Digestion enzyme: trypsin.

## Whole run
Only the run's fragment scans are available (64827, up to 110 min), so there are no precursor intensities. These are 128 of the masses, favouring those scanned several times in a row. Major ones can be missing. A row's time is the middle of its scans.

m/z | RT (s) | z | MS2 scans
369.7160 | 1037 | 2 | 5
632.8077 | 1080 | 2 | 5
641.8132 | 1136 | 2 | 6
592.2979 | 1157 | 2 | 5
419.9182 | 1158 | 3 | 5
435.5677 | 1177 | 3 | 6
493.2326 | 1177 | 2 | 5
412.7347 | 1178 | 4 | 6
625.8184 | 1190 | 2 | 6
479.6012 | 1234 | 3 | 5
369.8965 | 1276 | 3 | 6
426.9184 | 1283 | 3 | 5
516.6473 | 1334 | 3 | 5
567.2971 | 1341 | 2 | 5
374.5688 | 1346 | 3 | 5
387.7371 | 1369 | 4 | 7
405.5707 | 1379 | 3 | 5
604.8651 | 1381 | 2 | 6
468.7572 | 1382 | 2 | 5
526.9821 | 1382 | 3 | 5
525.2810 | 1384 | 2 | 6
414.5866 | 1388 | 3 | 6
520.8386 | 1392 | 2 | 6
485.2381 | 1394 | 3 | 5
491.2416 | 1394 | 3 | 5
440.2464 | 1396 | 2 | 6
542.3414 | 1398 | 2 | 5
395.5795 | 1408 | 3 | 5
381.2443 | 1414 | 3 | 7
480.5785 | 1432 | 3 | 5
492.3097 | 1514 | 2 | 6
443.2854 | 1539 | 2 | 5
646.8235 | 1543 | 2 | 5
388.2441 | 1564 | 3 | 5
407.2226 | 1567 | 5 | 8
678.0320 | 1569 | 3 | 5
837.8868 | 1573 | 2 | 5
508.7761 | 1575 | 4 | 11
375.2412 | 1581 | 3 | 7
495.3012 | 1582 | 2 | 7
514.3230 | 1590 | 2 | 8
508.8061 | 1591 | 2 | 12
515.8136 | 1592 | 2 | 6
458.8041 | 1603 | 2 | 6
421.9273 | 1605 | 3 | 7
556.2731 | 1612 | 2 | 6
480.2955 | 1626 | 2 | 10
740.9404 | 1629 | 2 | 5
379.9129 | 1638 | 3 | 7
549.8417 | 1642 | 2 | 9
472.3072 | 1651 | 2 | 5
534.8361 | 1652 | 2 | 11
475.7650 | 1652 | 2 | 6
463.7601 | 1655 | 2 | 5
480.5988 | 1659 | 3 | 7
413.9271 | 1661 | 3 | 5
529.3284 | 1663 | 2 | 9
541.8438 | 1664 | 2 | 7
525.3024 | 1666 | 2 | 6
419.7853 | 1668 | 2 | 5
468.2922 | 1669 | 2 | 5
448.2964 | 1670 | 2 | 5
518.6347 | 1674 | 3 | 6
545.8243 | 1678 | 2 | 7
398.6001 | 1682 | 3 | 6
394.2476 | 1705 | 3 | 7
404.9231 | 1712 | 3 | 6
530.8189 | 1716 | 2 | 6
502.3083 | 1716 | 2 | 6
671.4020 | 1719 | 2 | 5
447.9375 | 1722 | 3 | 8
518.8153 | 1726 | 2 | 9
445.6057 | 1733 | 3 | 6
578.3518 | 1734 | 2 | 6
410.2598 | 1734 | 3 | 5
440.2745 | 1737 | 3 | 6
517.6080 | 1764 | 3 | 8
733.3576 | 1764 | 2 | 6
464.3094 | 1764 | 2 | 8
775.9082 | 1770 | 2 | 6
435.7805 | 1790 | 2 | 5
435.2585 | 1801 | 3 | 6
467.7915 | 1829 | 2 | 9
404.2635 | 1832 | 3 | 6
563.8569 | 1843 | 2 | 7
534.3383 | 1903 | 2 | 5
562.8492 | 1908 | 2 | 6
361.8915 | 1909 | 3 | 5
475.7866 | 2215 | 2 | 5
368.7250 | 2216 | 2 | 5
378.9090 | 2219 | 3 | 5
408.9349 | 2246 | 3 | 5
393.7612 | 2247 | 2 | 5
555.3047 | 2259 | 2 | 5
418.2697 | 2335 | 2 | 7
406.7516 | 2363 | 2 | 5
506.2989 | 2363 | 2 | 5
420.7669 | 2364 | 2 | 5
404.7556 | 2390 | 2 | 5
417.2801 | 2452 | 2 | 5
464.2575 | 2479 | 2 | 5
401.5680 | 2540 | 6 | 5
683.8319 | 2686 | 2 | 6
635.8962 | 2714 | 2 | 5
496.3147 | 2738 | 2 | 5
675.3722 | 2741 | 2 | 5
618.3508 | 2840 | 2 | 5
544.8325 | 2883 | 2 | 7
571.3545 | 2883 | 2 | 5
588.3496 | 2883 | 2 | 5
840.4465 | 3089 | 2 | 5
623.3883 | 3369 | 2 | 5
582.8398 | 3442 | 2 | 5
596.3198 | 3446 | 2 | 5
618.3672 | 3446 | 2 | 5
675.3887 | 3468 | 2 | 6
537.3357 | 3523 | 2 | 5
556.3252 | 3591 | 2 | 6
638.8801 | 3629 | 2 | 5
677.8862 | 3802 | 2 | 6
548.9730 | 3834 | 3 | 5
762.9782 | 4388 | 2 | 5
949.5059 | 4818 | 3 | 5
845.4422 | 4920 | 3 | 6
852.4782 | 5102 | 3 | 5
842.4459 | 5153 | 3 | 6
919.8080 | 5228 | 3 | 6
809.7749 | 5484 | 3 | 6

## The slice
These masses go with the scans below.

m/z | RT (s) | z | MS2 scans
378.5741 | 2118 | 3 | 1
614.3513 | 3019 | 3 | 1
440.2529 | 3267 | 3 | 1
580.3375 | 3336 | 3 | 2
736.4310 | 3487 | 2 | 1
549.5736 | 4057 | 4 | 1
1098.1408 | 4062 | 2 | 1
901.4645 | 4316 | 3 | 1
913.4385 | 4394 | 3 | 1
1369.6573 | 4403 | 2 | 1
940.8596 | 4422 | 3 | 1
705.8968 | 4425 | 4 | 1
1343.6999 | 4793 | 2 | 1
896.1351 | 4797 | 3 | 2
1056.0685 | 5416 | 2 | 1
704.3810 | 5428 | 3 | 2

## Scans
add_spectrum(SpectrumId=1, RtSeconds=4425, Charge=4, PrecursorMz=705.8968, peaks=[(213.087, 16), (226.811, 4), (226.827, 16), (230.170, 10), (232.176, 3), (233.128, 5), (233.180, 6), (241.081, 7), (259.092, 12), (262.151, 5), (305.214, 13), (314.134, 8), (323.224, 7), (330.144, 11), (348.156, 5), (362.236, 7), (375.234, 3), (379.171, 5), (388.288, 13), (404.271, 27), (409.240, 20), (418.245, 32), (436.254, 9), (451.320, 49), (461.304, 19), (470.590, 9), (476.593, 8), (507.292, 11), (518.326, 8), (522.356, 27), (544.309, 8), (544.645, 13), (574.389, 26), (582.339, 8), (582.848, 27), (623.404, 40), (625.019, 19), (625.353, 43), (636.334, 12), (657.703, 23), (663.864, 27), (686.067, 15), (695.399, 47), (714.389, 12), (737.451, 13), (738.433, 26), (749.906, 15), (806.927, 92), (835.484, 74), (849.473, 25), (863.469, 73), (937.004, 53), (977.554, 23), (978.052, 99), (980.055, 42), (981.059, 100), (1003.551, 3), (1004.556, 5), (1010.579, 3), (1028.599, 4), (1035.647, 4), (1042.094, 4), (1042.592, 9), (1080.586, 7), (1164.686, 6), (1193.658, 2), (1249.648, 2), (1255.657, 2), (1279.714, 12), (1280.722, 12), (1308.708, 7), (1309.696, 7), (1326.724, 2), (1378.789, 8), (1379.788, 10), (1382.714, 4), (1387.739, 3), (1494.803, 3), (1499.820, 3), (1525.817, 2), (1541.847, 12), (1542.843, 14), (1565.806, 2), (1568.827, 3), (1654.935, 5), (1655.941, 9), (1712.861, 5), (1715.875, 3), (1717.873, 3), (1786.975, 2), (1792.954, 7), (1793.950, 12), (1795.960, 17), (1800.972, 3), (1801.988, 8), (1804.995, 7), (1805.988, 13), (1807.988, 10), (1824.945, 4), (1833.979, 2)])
Proposed peptide: [TMTpro]-MAEEEK[TMTpro]TAGGLFIPDTAK[TMTpro] [0.99]
Peak labels: 305.214 (whole tag), 314.134 (internal PDT), 409.240 (y5-H2O^2), 418.245 (y5^2), 436.254 (b1), 451.320 (y1), 507.292 (b2), 522.356 (y2), 623.404 (y3), 636.334 (b3), 663.864 (b6^2), 686.067 (y14^3), 714.389 (b7^2), 738.433 (y4), 749.906 (b8^2), 806.927 (b10^2), 835.484 (y5), 863.469 (b11^2), 937.004 (b12^2), 1028.599 (y14^2), 1308.708 (b6-H2O), 1309.696 (b6-NH3), 1326.724 (b6)
Probably co-isolated: [TMTpro]-GVIYVDEIDK[TMTpro]ISR (3+), giving 262.151 (y2), 375.234 (y3), 461.304 (b2), 574.389 (b3), 737.451 (b4), 1035.647 (y6), 1080.586 (b7), 1164.686 (y7), 1279.714 (y8), 1378.789 (y9), 1541.847 (y10), 1654.935 (y11)

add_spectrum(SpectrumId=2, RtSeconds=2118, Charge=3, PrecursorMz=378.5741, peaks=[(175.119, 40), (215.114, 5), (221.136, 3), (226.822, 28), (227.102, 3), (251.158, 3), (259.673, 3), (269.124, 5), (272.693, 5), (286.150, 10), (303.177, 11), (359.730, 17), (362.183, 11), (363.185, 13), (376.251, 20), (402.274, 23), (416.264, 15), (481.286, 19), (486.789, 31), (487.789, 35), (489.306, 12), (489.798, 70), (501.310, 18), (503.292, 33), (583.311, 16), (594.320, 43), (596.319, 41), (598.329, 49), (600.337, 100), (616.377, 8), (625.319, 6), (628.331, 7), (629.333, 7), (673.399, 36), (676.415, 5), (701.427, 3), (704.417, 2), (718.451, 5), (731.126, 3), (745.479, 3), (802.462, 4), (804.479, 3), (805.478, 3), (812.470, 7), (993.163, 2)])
Proposed peptide: [TMTpro]-RGLSIQR [0.99]
Peak labels: 175.119 (y1), 251.158 (b2-NH3^2), 259.673 (b2^2), 286.150 (y2-NH3), 303.177 (y2), 359.730 (b4^2), 416.264 (y3), 501.310 (b2-NH3), 503.292 (y4), 616.377 (y5), 673.399 (y6), 701.427 (b4-NH3), 718.451 (b4)

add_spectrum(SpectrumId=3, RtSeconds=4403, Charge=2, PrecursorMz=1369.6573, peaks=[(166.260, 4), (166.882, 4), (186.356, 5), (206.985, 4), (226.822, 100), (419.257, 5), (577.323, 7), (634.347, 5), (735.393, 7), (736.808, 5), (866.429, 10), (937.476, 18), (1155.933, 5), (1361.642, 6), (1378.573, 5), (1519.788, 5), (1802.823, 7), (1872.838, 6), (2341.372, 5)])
Proposed peptide: [TMTpro]-NASGTMAPLSAYSSTEWTYGSPR [0.90]
Peak labels: 419.257 (b1), 577.323 (b3), 634.347 (b4), 735.393 (b5), 866.429 (b6), 937.476 (b7)

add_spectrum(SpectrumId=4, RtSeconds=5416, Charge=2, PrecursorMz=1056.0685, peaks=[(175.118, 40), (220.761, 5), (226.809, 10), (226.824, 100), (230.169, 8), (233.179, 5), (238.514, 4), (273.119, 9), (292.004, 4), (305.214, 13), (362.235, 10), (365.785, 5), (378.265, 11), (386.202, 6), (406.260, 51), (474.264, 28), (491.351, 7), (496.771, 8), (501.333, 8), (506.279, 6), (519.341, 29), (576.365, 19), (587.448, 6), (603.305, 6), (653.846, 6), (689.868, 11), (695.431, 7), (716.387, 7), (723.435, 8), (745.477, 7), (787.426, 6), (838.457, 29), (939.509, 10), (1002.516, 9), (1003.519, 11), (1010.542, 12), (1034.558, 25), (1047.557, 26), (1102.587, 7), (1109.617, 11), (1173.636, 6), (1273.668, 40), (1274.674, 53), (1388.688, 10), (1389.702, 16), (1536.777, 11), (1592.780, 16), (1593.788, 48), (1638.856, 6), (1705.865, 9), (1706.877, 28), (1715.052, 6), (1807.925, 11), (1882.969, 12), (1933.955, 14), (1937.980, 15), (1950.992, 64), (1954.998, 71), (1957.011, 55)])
Proposed peptide: [TMTpro]-TIGFDTAVNTALEAIDR [0.99]
Peak labels: 175.118 (y1), 273.119 (y2-NH3), 305.214 (whole tag), 378.265 (a1), 386.202 (y3-NH3), 406.260 (b1), 474.264 (y4), 491.351 (a2), 501.333 (b2-H2O), 519.341 (b2), 576.365 (b3), 603.305 (y5), 716.387 (y6), 723.435 (b4), 787.426 (y7), 838.457 (b5), 939.509 (b6), 1002.516 (y9), 1003.519 (y9 iso1), 1010.542 (b7), 1047.557 (prec-NH3^2), 1109.617 (b8), 1273.668 (y12), 1274.674 (y12 iso1), 1388.688 (y13), 1389.702 (y13 iso1), 1592.780 (y15), 1705.865 (y16)

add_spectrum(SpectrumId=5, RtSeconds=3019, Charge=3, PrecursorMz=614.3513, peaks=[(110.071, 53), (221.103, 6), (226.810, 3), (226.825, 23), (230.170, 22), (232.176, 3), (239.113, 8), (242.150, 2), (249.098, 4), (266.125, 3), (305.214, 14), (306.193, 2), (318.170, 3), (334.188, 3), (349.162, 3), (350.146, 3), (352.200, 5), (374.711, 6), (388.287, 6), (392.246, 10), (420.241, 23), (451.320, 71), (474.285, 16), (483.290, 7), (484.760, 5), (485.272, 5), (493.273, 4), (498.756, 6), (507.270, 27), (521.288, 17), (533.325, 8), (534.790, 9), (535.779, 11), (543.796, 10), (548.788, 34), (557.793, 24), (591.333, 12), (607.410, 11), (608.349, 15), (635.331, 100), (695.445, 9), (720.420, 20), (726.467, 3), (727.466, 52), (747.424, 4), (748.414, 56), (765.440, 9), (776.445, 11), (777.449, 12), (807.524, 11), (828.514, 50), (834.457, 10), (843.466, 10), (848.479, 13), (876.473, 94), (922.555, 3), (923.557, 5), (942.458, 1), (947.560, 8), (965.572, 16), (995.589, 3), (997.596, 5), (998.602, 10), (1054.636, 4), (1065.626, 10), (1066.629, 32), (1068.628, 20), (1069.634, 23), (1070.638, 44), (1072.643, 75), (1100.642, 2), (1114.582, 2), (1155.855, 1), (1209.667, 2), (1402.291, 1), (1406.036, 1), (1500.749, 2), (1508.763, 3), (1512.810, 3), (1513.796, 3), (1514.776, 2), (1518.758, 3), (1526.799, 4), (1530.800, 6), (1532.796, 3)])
Proposed peptide: [TMTpro]-SENIQHTLYK[TMTpro] [0.99]
Peak labels: 110.071 (imm. H), 221.103 (internal HT-H2O), 239.113 (internal HT), 242.150 (internal IQ), 266.125 (internal QH), 305.214 (whole tag), 334.188 (internal HTL-H2O), 352.200 (internal HTL), 392.246 (b1), 451.320 (y1), 474.285 (y5-H2O^2), 483.290 (y5^2), 498.756 (b6-NH3^2), 507.270 (b6^2), 521.288 (b2), 548.788 (b7-H2O^2), 557.793 (b7^2), 608.349 (prec-H2O^3), 635.331 (b3), 720.420 (a4), 727.466 (y3), 748.414 (b4), 828.514 (y4), 848.479 (a5), 876.473 (b5), 947.560 (y5-H2O), 965.572 (y5), 1114.582 (b7)

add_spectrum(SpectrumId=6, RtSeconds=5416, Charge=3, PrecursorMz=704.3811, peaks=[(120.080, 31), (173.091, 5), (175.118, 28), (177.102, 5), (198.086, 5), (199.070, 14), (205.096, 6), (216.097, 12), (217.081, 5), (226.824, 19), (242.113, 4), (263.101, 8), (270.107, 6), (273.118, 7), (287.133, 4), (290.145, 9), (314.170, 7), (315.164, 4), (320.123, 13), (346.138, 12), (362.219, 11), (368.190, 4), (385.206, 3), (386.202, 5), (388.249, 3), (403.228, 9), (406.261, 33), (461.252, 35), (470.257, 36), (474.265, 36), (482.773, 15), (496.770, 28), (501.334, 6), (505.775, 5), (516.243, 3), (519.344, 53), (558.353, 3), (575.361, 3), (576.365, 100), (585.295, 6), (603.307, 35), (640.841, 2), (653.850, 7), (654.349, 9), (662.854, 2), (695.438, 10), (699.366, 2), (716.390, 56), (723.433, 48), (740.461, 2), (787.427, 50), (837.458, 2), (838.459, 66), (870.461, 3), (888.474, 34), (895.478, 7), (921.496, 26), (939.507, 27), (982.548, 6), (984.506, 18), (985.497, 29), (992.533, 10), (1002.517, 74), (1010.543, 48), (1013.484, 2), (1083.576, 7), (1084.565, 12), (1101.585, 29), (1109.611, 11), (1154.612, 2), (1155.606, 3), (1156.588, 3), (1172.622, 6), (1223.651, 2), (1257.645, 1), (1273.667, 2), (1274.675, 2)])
The same neutral mass as scan 4, in a different charge state and at about the same time. Recurring here: that scan's b8, y1, y4, y5, y6, y7, y9 and y12.
Proposed peptide: [TMTpro]-TIGFDTAVNTALEAIDR [0.99]
Peak labels: 120.080 (imm. F), 173.091 (internal TA), 175.118 (y1), 177.102 (internal GF-CO), 198.086 (internal NT-H2O), 199.070 (internal DT-H2O), 205.096 (internal GF), 216.097 (internal NT), 217.081 (internal DT), 263.101 (internal FD), 273.118 (y2-NH3), 287.133 (internal NTA), 290.145 (y2), 314.170 (internal ALE), 315.164 (internal VNT), 320.123 (internal GFD), 385.206 (internal ALEA), 386.202 (y3-NH3), 403.228 (y3), 406.261 (b1), 474.265 (y4), 501.334 (b2-H2O), 519.344 (b2), 558.353 (b3-H2O), 576.365 (b3), 585.295 (y5-H2O), 603.307 (y5), 695.438 (a4), 699.366 (y6-NH3), 716.390 (y6), 723.433 (b4), 787.427 (y7), 838.459 (b5), 870.461 (y8-H2O), 888.474 (y8), 921.496 (b6-H2O), 939.507 (b6), 982.548 (a7), 984.506 (y9-H2O), 985.497 (y9-NH3), 992.533 (b7-H2O), 1002.517 (y9), 1010.543 (b7), 1083.576 (y10-H2O), 1084.565 (y10-NH3), 1101.585 (y10), 1109.611 (b8), 1154.612 (y11-H2O), 1172.622 (y11), 1223.651 (b9), 1273.667 (y12), 1274.675 (y12 iso1)

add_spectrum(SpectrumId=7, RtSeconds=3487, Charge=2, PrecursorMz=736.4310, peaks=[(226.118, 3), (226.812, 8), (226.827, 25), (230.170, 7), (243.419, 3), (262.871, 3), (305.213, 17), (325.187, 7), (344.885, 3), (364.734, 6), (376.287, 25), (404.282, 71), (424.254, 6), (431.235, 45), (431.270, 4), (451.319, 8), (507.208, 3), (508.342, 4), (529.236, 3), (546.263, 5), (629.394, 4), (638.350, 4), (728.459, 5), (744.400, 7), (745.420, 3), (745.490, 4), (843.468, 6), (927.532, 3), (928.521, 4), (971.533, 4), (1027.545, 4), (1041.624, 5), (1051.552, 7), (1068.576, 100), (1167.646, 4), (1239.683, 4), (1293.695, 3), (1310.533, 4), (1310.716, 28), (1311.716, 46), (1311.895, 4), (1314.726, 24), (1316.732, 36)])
Proposed peptide: [TMTpro]-VPQVVVDAQGR [0.99]
Peak labels: 226.118 (internal PQ), 305.213 (whole tag), 325.187 (internal PQV), 376.287 (a1), 404.282 (b1), 424.254 (internal PQVV), 431.235 (y4), 529.236 (y5-NH3), 546.263 (y5), 629.394 (b3), 638.350 (internal PQVVVD), 728.459 (b4), 744.400 (y7), 843.468 (y8), 971.533 (y9), 1041.624 (b7), 1051.552 (y10-NH3), 1068.576 (y10)

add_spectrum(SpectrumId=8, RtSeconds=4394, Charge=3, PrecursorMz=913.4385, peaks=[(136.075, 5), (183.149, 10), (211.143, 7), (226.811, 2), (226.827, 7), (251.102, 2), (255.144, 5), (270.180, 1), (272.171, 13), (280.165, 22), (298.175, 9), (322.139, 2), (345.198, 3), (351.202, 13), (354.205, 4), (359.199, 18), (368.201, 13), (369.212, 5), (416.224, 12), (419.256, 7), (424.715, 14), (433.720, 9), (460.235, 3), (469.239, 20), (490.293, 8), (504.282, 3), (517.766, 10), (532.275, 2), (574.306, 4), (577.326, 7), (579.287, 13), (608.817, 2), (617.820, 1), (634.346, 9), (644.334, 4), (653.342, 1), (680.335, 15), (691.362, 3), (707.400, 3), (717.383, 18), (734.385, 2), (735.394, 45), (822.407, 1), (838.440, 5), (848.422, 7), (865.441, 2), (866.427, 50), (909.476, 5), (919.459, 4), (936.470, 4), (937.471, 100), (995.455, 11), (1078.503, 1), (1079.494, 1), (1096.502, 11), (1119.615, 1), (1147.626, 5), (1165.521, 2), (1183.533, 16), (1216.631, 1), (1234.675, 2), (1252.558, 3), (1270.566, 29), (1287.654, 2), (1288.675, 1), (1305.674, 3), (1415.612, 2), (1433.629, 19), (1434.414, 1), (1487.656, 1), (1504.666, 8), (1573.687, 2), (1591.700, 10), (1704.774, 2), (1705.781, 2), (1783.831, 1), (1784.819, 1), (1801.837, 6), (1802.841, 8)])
The same neutral mass as scan 3, at another charge and at about the same time. The peaks in common include that scan's b1, b3, b4, b5, b6 and b7.
Proposed peptide: [TMTpro]-NASGTMAPLSAYSSTEWTYGSPR [0.99]
Peak labels: 136.075 (imm. Y), 183.149 (internal PL-CO), 211.143 (internal PL), 251.102 (internal YS), 255.144 (y2-NH3), 272.171 (y2), 280.165 (internal PLS-H2O), 298.175 (internal PLS), 322.139 (internal SAY), 359.199 (y3), 369.212 (internal APLS), 416.224 (y4), 419.256 (b1), 490.293 (b2), 532.275 (internal PLSAY), 577.326 (b3), 579.287 (y5), 634.346 (b4), 680.335 (y6), 707.400 (a5), 717.383 (b5-H2O), 735.394 (b5), 838.440 (a6), 848.422 (b6-H2O), 866.427 (b6), 909.476 (a7), 919.459 (b7-H2O), 937.471 (b7), 995.455 (y8), 1096.502 (y9), 1165.521 (y10-H2O), 1183.533 (y10), 1216.631 (b10-H2O), 1252.558 (y11-H2O), 1270.566 (y11), 1287.654 (b11-H2O), 1305.674 (b11), 1415.612 (y12-H2O), 1433.629 (y12), 1504.666 (y13), 1573.687 (y14-H2O), 1591.700 (y14), 1704.774 (y15), 1705.781 (y15 iso1), 1783.831 (y16-H2O), 1784.819 (y16-NH3), 1801.837 (y16), 1802.841 (y16 iso1)

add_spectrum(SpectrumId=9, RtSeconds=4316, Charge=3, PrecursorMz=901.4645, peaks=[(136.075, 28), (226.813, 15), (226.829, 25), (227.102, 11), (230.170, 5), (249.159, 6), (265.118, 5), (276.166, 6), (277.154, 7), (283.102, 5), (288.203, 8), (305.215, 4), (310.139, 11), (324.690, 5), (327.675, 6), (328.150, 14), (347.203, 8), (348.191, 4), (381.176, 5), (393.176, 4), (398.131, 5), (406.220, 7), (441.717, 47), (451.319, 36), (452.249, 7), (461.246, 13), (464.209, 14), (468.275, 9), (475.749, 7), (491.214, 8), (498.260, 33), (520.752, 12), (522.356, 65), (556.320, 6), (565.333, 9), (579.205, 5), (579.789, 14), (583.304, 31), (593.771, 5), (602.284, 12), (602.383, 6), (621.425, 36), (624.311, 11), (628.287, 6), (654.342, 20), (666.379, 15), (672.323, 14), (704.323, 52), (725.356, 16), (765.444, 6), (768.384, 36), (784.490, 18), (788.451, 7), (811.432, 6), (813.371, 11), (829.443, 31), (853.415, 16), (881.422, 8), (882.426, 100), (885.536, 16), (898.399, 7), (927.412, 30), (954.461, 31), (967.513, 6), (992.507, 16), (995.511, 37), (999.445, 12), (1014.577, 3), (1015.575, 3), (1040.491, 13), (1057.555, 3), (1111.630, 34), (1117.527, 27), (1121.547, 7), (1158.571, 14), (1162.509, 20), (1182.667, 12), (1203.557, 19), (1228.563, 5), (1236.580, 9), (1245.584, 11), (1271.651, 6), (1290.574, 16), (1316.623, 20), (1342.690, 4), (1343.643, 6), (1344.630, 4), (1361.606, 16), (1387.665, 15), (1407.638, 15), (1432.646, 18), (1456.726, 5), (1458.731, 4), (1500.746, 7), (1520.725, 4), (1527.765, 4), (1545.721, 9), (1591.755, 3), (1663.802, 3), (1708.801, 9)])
Proposed peptide: [TMTpro]-M[Oxidation]ITYYEDNGIAPETYVAK[TMTpro] [0.99]
Peak labels: 136.075 (imm. Y), 305.215 (whole tag), 310.139 (internal PET-H2O), 328.150 (internal PET), 451.319 (y1), 452.249 (b1), 491.214 (internal PETY), 522.356 (y2), 556.320 (y7^2), 565.333 (b2), 602.383 (b3-CH4SO), 621.425 (y3), 666.379 (b3), 765.444 (b4-CH4SO), 784.490 (y4), 811.432 (b4-H2O), 829.443 (b4), 885.536 (y5), 992.507 (b5), 1014.577 (y6), 1015.575 (y6 iso1), 1057.555 (b6-CH4SO), 1111.630 (y7), 1121.547 (b6), 1182.667 (y8), 1236.580 (b7), 1343.643 (b9-CH4SO), 1407.638 (b9), 1456.726 (b10-CH4SO), 1520.725 (b10), 1527.765 (b11-CH4SO), 1591.755 (b11)

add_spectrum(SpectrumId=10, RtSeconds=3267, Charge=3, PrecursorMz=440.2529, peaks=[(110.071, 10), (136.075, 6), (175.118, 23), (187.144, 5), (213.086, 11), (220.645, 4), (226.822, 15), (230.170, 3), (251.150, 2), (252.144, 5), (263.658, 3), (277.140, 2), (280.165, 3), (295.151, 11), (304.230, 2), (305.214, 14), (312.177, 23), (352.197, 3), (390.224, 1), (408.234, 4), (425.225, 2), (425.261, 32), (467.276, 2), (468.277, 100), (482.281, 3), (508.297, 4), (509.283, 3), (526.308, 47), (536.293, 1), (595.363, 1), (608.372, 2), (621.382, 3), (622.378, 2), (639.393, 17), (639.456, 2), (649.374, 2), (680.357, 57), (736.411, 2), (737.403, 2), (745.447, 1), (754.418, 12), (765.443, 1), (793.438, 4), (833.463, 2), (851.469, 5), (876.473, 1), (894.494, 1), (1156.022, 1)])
Proposed peptide: [TMTpro]-YPDLTLHR [0.99]
Peak labels: 110.071 (imm. H), 136.075 (imm. Y), 175.118 (y1), 213.086 (internal PD), 251.150 (internal LH), 252.144 (y6^3), 263.658 (y4^2), 295.151 (y2-NH3), 305.214 (whole tag), 312.177 (y2), 352.197 (internal TLH), 408.234 (y3-NH3), 425.261 (y3), 468.277 (b1), 508.297 (y4-H2O), 509.283 (y4-NH3), 526.308 (y4), 621.382 (y5-H2O), 639.393 (y5), 680.357 (b3), 736.411 (y6-H2O), 754.418 (y6), 765.443 (a4), 793.438 (b4), 833.463 (y7-H2O), 851.469 (y7), 876.473 (b5-H2O), 894.494 (b5)

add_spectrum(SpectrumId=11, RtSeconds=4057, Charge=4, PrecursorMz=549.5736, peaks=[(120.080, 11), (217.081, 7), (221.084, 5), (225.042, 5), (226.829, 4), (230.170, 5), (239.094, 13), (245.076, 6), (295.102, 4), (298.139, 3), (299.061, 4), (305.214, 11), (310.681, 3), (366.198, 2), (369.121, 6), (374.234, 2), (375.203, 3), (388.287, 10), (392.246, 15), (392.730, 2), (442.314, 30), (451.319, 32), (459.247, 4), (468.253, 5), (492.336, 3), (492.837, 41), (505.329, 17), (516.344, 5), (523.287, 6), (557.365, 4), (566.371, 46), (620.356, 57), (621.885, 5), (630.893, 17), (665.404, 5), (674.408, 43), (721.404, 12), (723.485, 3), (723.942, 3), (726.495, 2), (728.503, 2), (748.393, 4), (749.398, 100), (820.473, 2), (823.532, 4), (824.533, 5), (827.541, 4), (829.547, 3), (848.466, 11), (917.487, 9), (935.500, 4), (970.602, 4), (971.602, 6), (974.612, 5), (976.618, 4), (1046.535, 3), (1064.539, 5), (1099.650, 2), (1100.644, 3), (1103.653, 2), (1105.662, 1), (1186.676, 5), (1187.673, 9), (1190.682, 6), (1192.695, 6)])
Proposed peptide: [TMTpro]-SLDEVSEFTK[TMTpro]K[TMTpro] [0.99]
Peak labels: 120.080 (imm. F), 217.081 (internal SE), 245.076 (internal DE), 305.214 (whole tag), 392.246 (b1), 442.314 (y2^2), 451.319 (y1), 492.837 (y3^2), 505.329 (b2), 557.365 (y4-H2O^2), 566.371 (y4^2), 620.356 (b3), 621.885 (y5-H2O^2), 630.893 (y5^2), 665.404 (y6-H2O^2), 674.408 (y6^2), 721.404 (a4), 723.942 (y7^2), 749.398 (b4), 820.473 (a5), 848.466 (b5), 917.487 (b6-H2O), 935.500 (b6), 1046.535 (b7-H2O), 1064.539 (b7)

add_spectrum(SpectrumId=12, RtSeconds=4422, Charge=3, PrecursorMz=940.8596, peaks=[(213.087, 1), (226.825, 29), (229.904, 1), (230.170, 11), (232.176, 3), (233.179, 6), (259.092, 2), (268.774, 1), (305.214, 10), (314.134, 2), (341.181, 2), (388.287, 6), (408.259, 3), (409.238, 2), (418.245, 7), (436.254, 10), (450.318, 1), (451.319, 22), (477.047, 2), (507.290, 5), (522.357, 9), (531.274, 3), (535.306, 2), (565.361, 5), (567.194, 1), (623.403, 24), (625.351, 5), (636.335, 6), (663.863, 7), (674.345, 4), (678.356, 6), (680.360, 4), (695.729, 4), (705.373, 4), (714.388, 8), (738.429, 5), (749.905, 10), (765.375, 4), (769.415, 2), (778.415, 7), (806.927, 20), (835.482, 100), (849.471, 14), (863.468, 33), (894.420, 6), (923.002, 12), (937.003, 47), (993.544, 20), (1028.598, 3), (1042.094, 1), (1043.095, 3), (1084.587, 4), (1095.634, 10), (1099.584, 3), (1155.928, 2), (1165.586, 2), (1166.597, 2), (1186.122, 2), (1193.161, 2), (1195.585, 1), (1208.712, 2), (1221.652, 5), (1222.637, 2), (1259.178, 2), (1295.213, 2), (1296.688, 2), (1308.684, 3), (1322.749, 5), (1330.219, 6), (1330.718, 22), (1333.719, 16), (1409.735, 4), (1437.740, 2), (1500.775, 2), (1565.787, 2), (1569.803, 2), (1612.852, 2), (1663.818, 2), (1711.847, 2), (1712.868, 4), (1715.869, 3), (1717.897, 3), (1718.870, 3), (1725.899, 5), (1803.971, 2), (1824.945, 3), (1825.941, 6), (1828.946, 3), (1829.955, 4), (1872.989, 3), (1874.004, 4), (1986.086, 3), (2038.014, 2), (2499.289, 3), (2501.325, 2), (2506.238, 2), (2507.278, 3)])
The same neutral mass as scan 1, in a different charge state and at about the same time. Shared peaks include that scan's b12^2, y1, y2, y3, y4, y5, y5^2 and y14^2.
Proposed peptide: [TMTpro]-MAEEEK[TMTpro]TAGGLFIPDTAK[TMTpro] [0.99]
Peak labels: 213.087 (internal PD), 259.092 (internal EE), 305.214 (whole tag), 314.134 (internal PDT), 408.259 (a1), 409.238 (y5-H2O^2), 418.245 (y5^2), 436.254 (b1), 451.319 (y1), 507.290 (b2), 522.357 (y2), 623.403 (y3), 636.335 (b3), 663.863 (b6^2), 714.388 (b7^2), 738.429 (y4), 749.905 (b8^2), 765.375 (b4), 769.415 (b9-H2O^2), 778.415 (b9^2), 806.927 (b10^2), 835.482 (y5), 863.468 (b11^2), 894.420 (b5), 937.003 (b12^2), 993.544 (b13^2), 1028.598 (y14^2), 1095.634 (y7), 1099.584 (b15^2), 1193.161 (y17^2), 1208.712 (y8), 1322.749 (y10), 1612.852 (b10), 1872.989 (b12), 1874.004 (b12 iso1), 1986.086 (b13)

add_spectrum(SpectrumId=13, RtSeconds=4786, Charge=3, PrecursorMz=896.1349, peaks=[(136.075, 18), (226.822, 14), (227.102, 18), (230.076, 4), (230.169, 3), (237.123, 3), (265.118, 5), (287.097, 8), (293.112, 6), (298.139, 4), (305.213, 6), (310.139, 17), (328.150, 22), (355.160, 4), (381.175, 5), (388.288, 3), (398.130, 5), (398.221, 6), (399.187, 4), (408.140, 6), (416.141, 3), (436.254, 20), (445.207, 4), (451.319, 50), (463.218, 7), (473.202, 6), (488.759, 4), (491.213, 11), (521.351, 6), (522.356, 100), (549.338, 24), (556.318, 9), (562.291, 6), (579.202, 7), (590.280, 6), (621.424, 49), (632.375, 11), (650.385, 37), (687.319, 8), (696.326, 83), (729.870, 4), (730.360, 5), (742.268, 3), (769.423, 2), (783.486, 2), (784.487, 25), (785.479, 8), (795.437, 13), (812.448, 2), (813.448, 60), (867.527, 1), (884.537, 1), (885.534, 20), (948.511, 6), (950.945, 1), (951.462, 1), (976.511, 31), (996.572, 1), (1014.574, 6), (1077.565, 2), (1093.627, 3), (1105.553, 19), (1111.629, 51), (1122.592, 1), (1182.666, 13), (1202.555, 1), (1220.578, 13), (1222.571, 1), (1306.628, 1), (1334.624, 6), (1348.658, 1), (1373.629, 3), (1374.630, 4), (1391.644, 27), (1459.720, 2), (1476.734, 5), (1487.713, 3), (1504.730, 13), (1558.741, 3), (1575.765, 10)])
Relative to scan 9, the neutral mass is about 15.99 Da lighter. The peaks in common include that scan's y2, y3, y4, y5, y6, y7, y7^2 and y8. Shifted by that mass: that scan's b1 to 436.254, b2 to 549.338, b3 to 650.385, b4 to 813.448, b5 to 976.511.
Proposed peptide: [TMTpro]-MITYYEDNGIAPETYVAK[TMTpro] [0.99]
Peak labels: 136.075 (imm. Y), 227.102 (internal PE), 230.076 (internal DN), 237.123 (internal TY-CO), 265.118 (internal TY), 287.097 (internal DNG), 293.112 (internal YE), 298.139 (internal APE), 305.213 (whole tag), 310.139 (internal PET-H2O), 328.150 (internal PET), 399.187 (internal APET), 408.140 (internal YED), 416.141 (internal EDNG), 436.254 (b1), 451.319 (y1), 491.213 (internal PETY), 522.356 (y2), 549.338 (b2), 556.318 (y7^2), 590.280 (internal PETYV), 621.424 (y3), 632.375 (b3-H2O), 650.385 (b3), 784.487 (y4), 795.437 (b4-H2O), 813.448 (b4), 867.527 (y5-H2O), 885.534 (y5), 948.511 (a5), 976.511 (b5), 996.572 (y6-H2O), 1014.574 (y6), 1077.565 (a6), 1093.627 (y7-H2O), 1105.553 (b6), 1111.629 (y7), 1182.666 (y8), 1220.578 (b7), 1306.628 (a8), 1334.624 (b8), 1373.629 (b9-H2O), 1374.630 (b9-NH3), 1391.644 (b9), 1476.734 (a10), 1487.713 (b10-NH3), 1504.730 (b10), 1558.741 (b11-NH3), 1575.765 (b11)

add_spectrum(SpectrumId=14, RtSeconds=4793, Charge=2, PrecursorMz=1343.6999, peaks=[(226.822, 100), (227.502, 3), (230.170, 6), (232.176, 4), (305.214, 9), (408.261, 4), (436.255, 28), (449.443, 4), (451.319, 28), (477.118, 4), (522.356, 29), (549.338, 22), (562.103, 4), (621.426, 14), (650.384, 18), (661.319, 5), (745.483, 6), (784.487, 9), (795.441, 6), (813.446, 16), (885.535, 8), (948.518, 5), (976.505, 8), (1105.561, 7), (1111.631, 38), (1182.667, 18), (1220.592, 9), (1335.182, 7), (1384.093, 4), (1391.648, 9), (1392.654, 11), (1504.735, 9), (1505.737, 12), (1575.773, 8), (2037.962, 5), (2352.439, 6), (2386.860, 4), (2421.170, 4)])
Same neutral mass as scan 13, at another charge and at about the same time. The peaks in common include that scan's b11, y1, y2, y3, y4, y5, y7 and y8.
Proposed peptide: [TMTpro]-MITYYEDNGIAPETYVAK[TMTpro] [0.99]
Peak labels: 305.214 (whole tag), 408.261 (a1), 436.255 (b1), 451.319 (y1), 522.356 (y2), 549.338 (b2), 621.426 (y3), 650.384 (b3), 661.319 (internal PETYVA), 784.487 (y4), 795.441 (b4-H2O), 813.446 (b4), 885.535 (y5), 948.518 (a5), 976.505 (b5), 1105.561 (b6), 1111.631 (y7), 1182.667 (y8), 1220.592 (b7), 1335.182 (prec-NH3^2), 1391.648 (b9), 1392.654 (b9 iso1), 1504.735 (b10), 1505.737 (b10 iso1), 1575.773 (b11)

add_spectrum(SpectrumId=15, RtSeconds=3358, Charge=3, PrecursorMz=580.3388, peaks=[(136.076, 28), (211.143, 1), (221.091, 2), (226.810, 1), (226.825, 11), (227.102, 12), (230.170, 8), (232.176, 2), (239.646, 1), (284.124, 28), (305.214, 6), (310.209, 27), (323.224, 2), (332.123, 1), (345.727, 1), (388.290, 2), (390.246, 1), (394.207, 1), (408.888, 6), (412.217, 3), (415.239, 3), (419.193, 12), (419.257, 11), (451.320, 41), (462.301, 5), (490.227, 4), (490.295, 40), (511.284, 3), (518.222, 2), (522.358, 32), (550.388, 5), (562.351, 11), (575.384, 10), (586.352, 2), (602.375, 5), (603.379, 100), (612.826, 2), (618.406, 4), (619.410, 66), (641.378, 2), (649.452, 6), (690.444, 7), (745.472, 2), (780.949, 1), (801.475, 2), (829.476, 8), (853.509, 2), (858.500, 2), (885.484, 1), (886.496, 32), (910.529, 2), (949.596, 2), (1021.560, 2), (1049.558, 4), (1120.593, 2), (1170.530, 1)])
Proposed peptide: [TMTpro]-NALPEGYAPAK[TMTpro] [0.99]
Peak labels: 136.076 (imm. Y), 211.143 (internal LP), 221.091 (internal GY), 227.102 (internal PE), 284.124 (internal PEG), 305.214 (whole tag), 310.209 (y3^2), 345.727 (y4^2), 419.257 (b1), 451.320 (y1), 462.301 (a2), 490.295 (b2), 511.284 (y7-H2O^2), 518.222 (internal PEGYA), 522.358 (y2), 575.384 (a3), 586.352 (b3-NH3), 603.379 (b3), 619.410 (y3), 690.444 (y4), 801.475 (a5), 829.476 (b5), 853.509 (y5), 858.500 (a6), 886.496 (b6), 910.529 (y6), 1021.560 (y7-H2O), 1049.558 (b7), 1120.593 (b8)

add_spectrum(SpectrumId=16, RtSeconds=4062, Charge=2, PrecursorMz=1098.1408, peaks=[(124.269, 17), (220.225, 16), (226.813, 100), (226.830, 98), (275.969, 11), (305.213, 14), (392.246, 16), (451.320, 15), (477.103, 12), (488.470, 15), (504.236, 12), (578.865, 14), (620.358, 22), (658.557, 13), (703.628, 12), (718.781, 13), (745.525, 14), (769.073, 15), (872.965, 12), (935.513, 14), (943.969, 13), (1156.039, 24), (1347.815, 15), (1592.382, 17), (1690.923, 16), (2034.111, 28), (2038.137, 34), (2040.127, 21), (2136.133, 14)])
Same neutral mass as scan 11, in a different charge state and at about the same time. Shared peaks include scan 11's b1, b3 and y1.
Proposed peptide: [TMTpro]-SLDEVSEFTK[TMTpro]K[TMTpro] [0.99]
Peak labels: 305.213 (whole tag), 392.246 (b1), 451.320 (y1), 620.358 (b3), 1347.815 (y6)

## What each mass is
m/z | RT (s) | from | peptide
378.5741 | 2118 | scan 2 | [TMTpro]-RGLSIQR
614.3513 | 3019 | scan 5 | [TMTpro]-SENIQHTLYK[TMTpro]
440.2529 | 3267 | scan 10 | [TMTpro]-YPDLTLHR
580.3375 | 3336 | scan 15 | [TMTpro]-NALPEGYAPAK[TMTpro]
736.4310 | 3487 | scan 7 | [TMTpro]-VPQVVVDAQGR
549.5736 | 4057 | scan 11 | [TMTpro]-SLDEVSEFTK[TMTpro]K[TMTpro]
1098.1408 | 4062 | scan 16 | [TMTpro]-SLDEVSEFTK[TMTpro]K[TMTpro]
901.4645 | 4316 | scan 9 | [TMTpro]-M[Oxidation]ITYYEDNGIAPETYVAK[TMTpro]
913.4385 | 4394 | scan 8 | [TMTpro]-NASGTMAPLSAYSSTEWTYGSPR
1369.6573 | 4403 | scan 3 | [TMTpro]-NASGTMAPLSAYSSTEWTYGSPR
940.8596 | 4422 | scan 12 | [TMTpro]-MAEEEK[TMTpro]TAGGLFIPDTAK[TMTpro]
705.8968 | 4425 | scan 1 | [TMTpro]-MAEEEK[TMTpro]TAGGLFIPDTAK[TMTpro]
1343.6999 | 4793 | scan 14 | [TMTpro]-MITYYEDNGIAPETYVAK[TMTpro]
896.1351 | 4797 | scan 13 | [TMTpro]-MITYYEDNGIAPETYVAK[TMTpro]
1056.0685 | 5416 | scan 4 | [TMTpro]-TIGFDTAVNTALEAIDR
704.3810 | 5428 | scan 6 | [TMTpro]-TIGFDTAVNTALEAIDR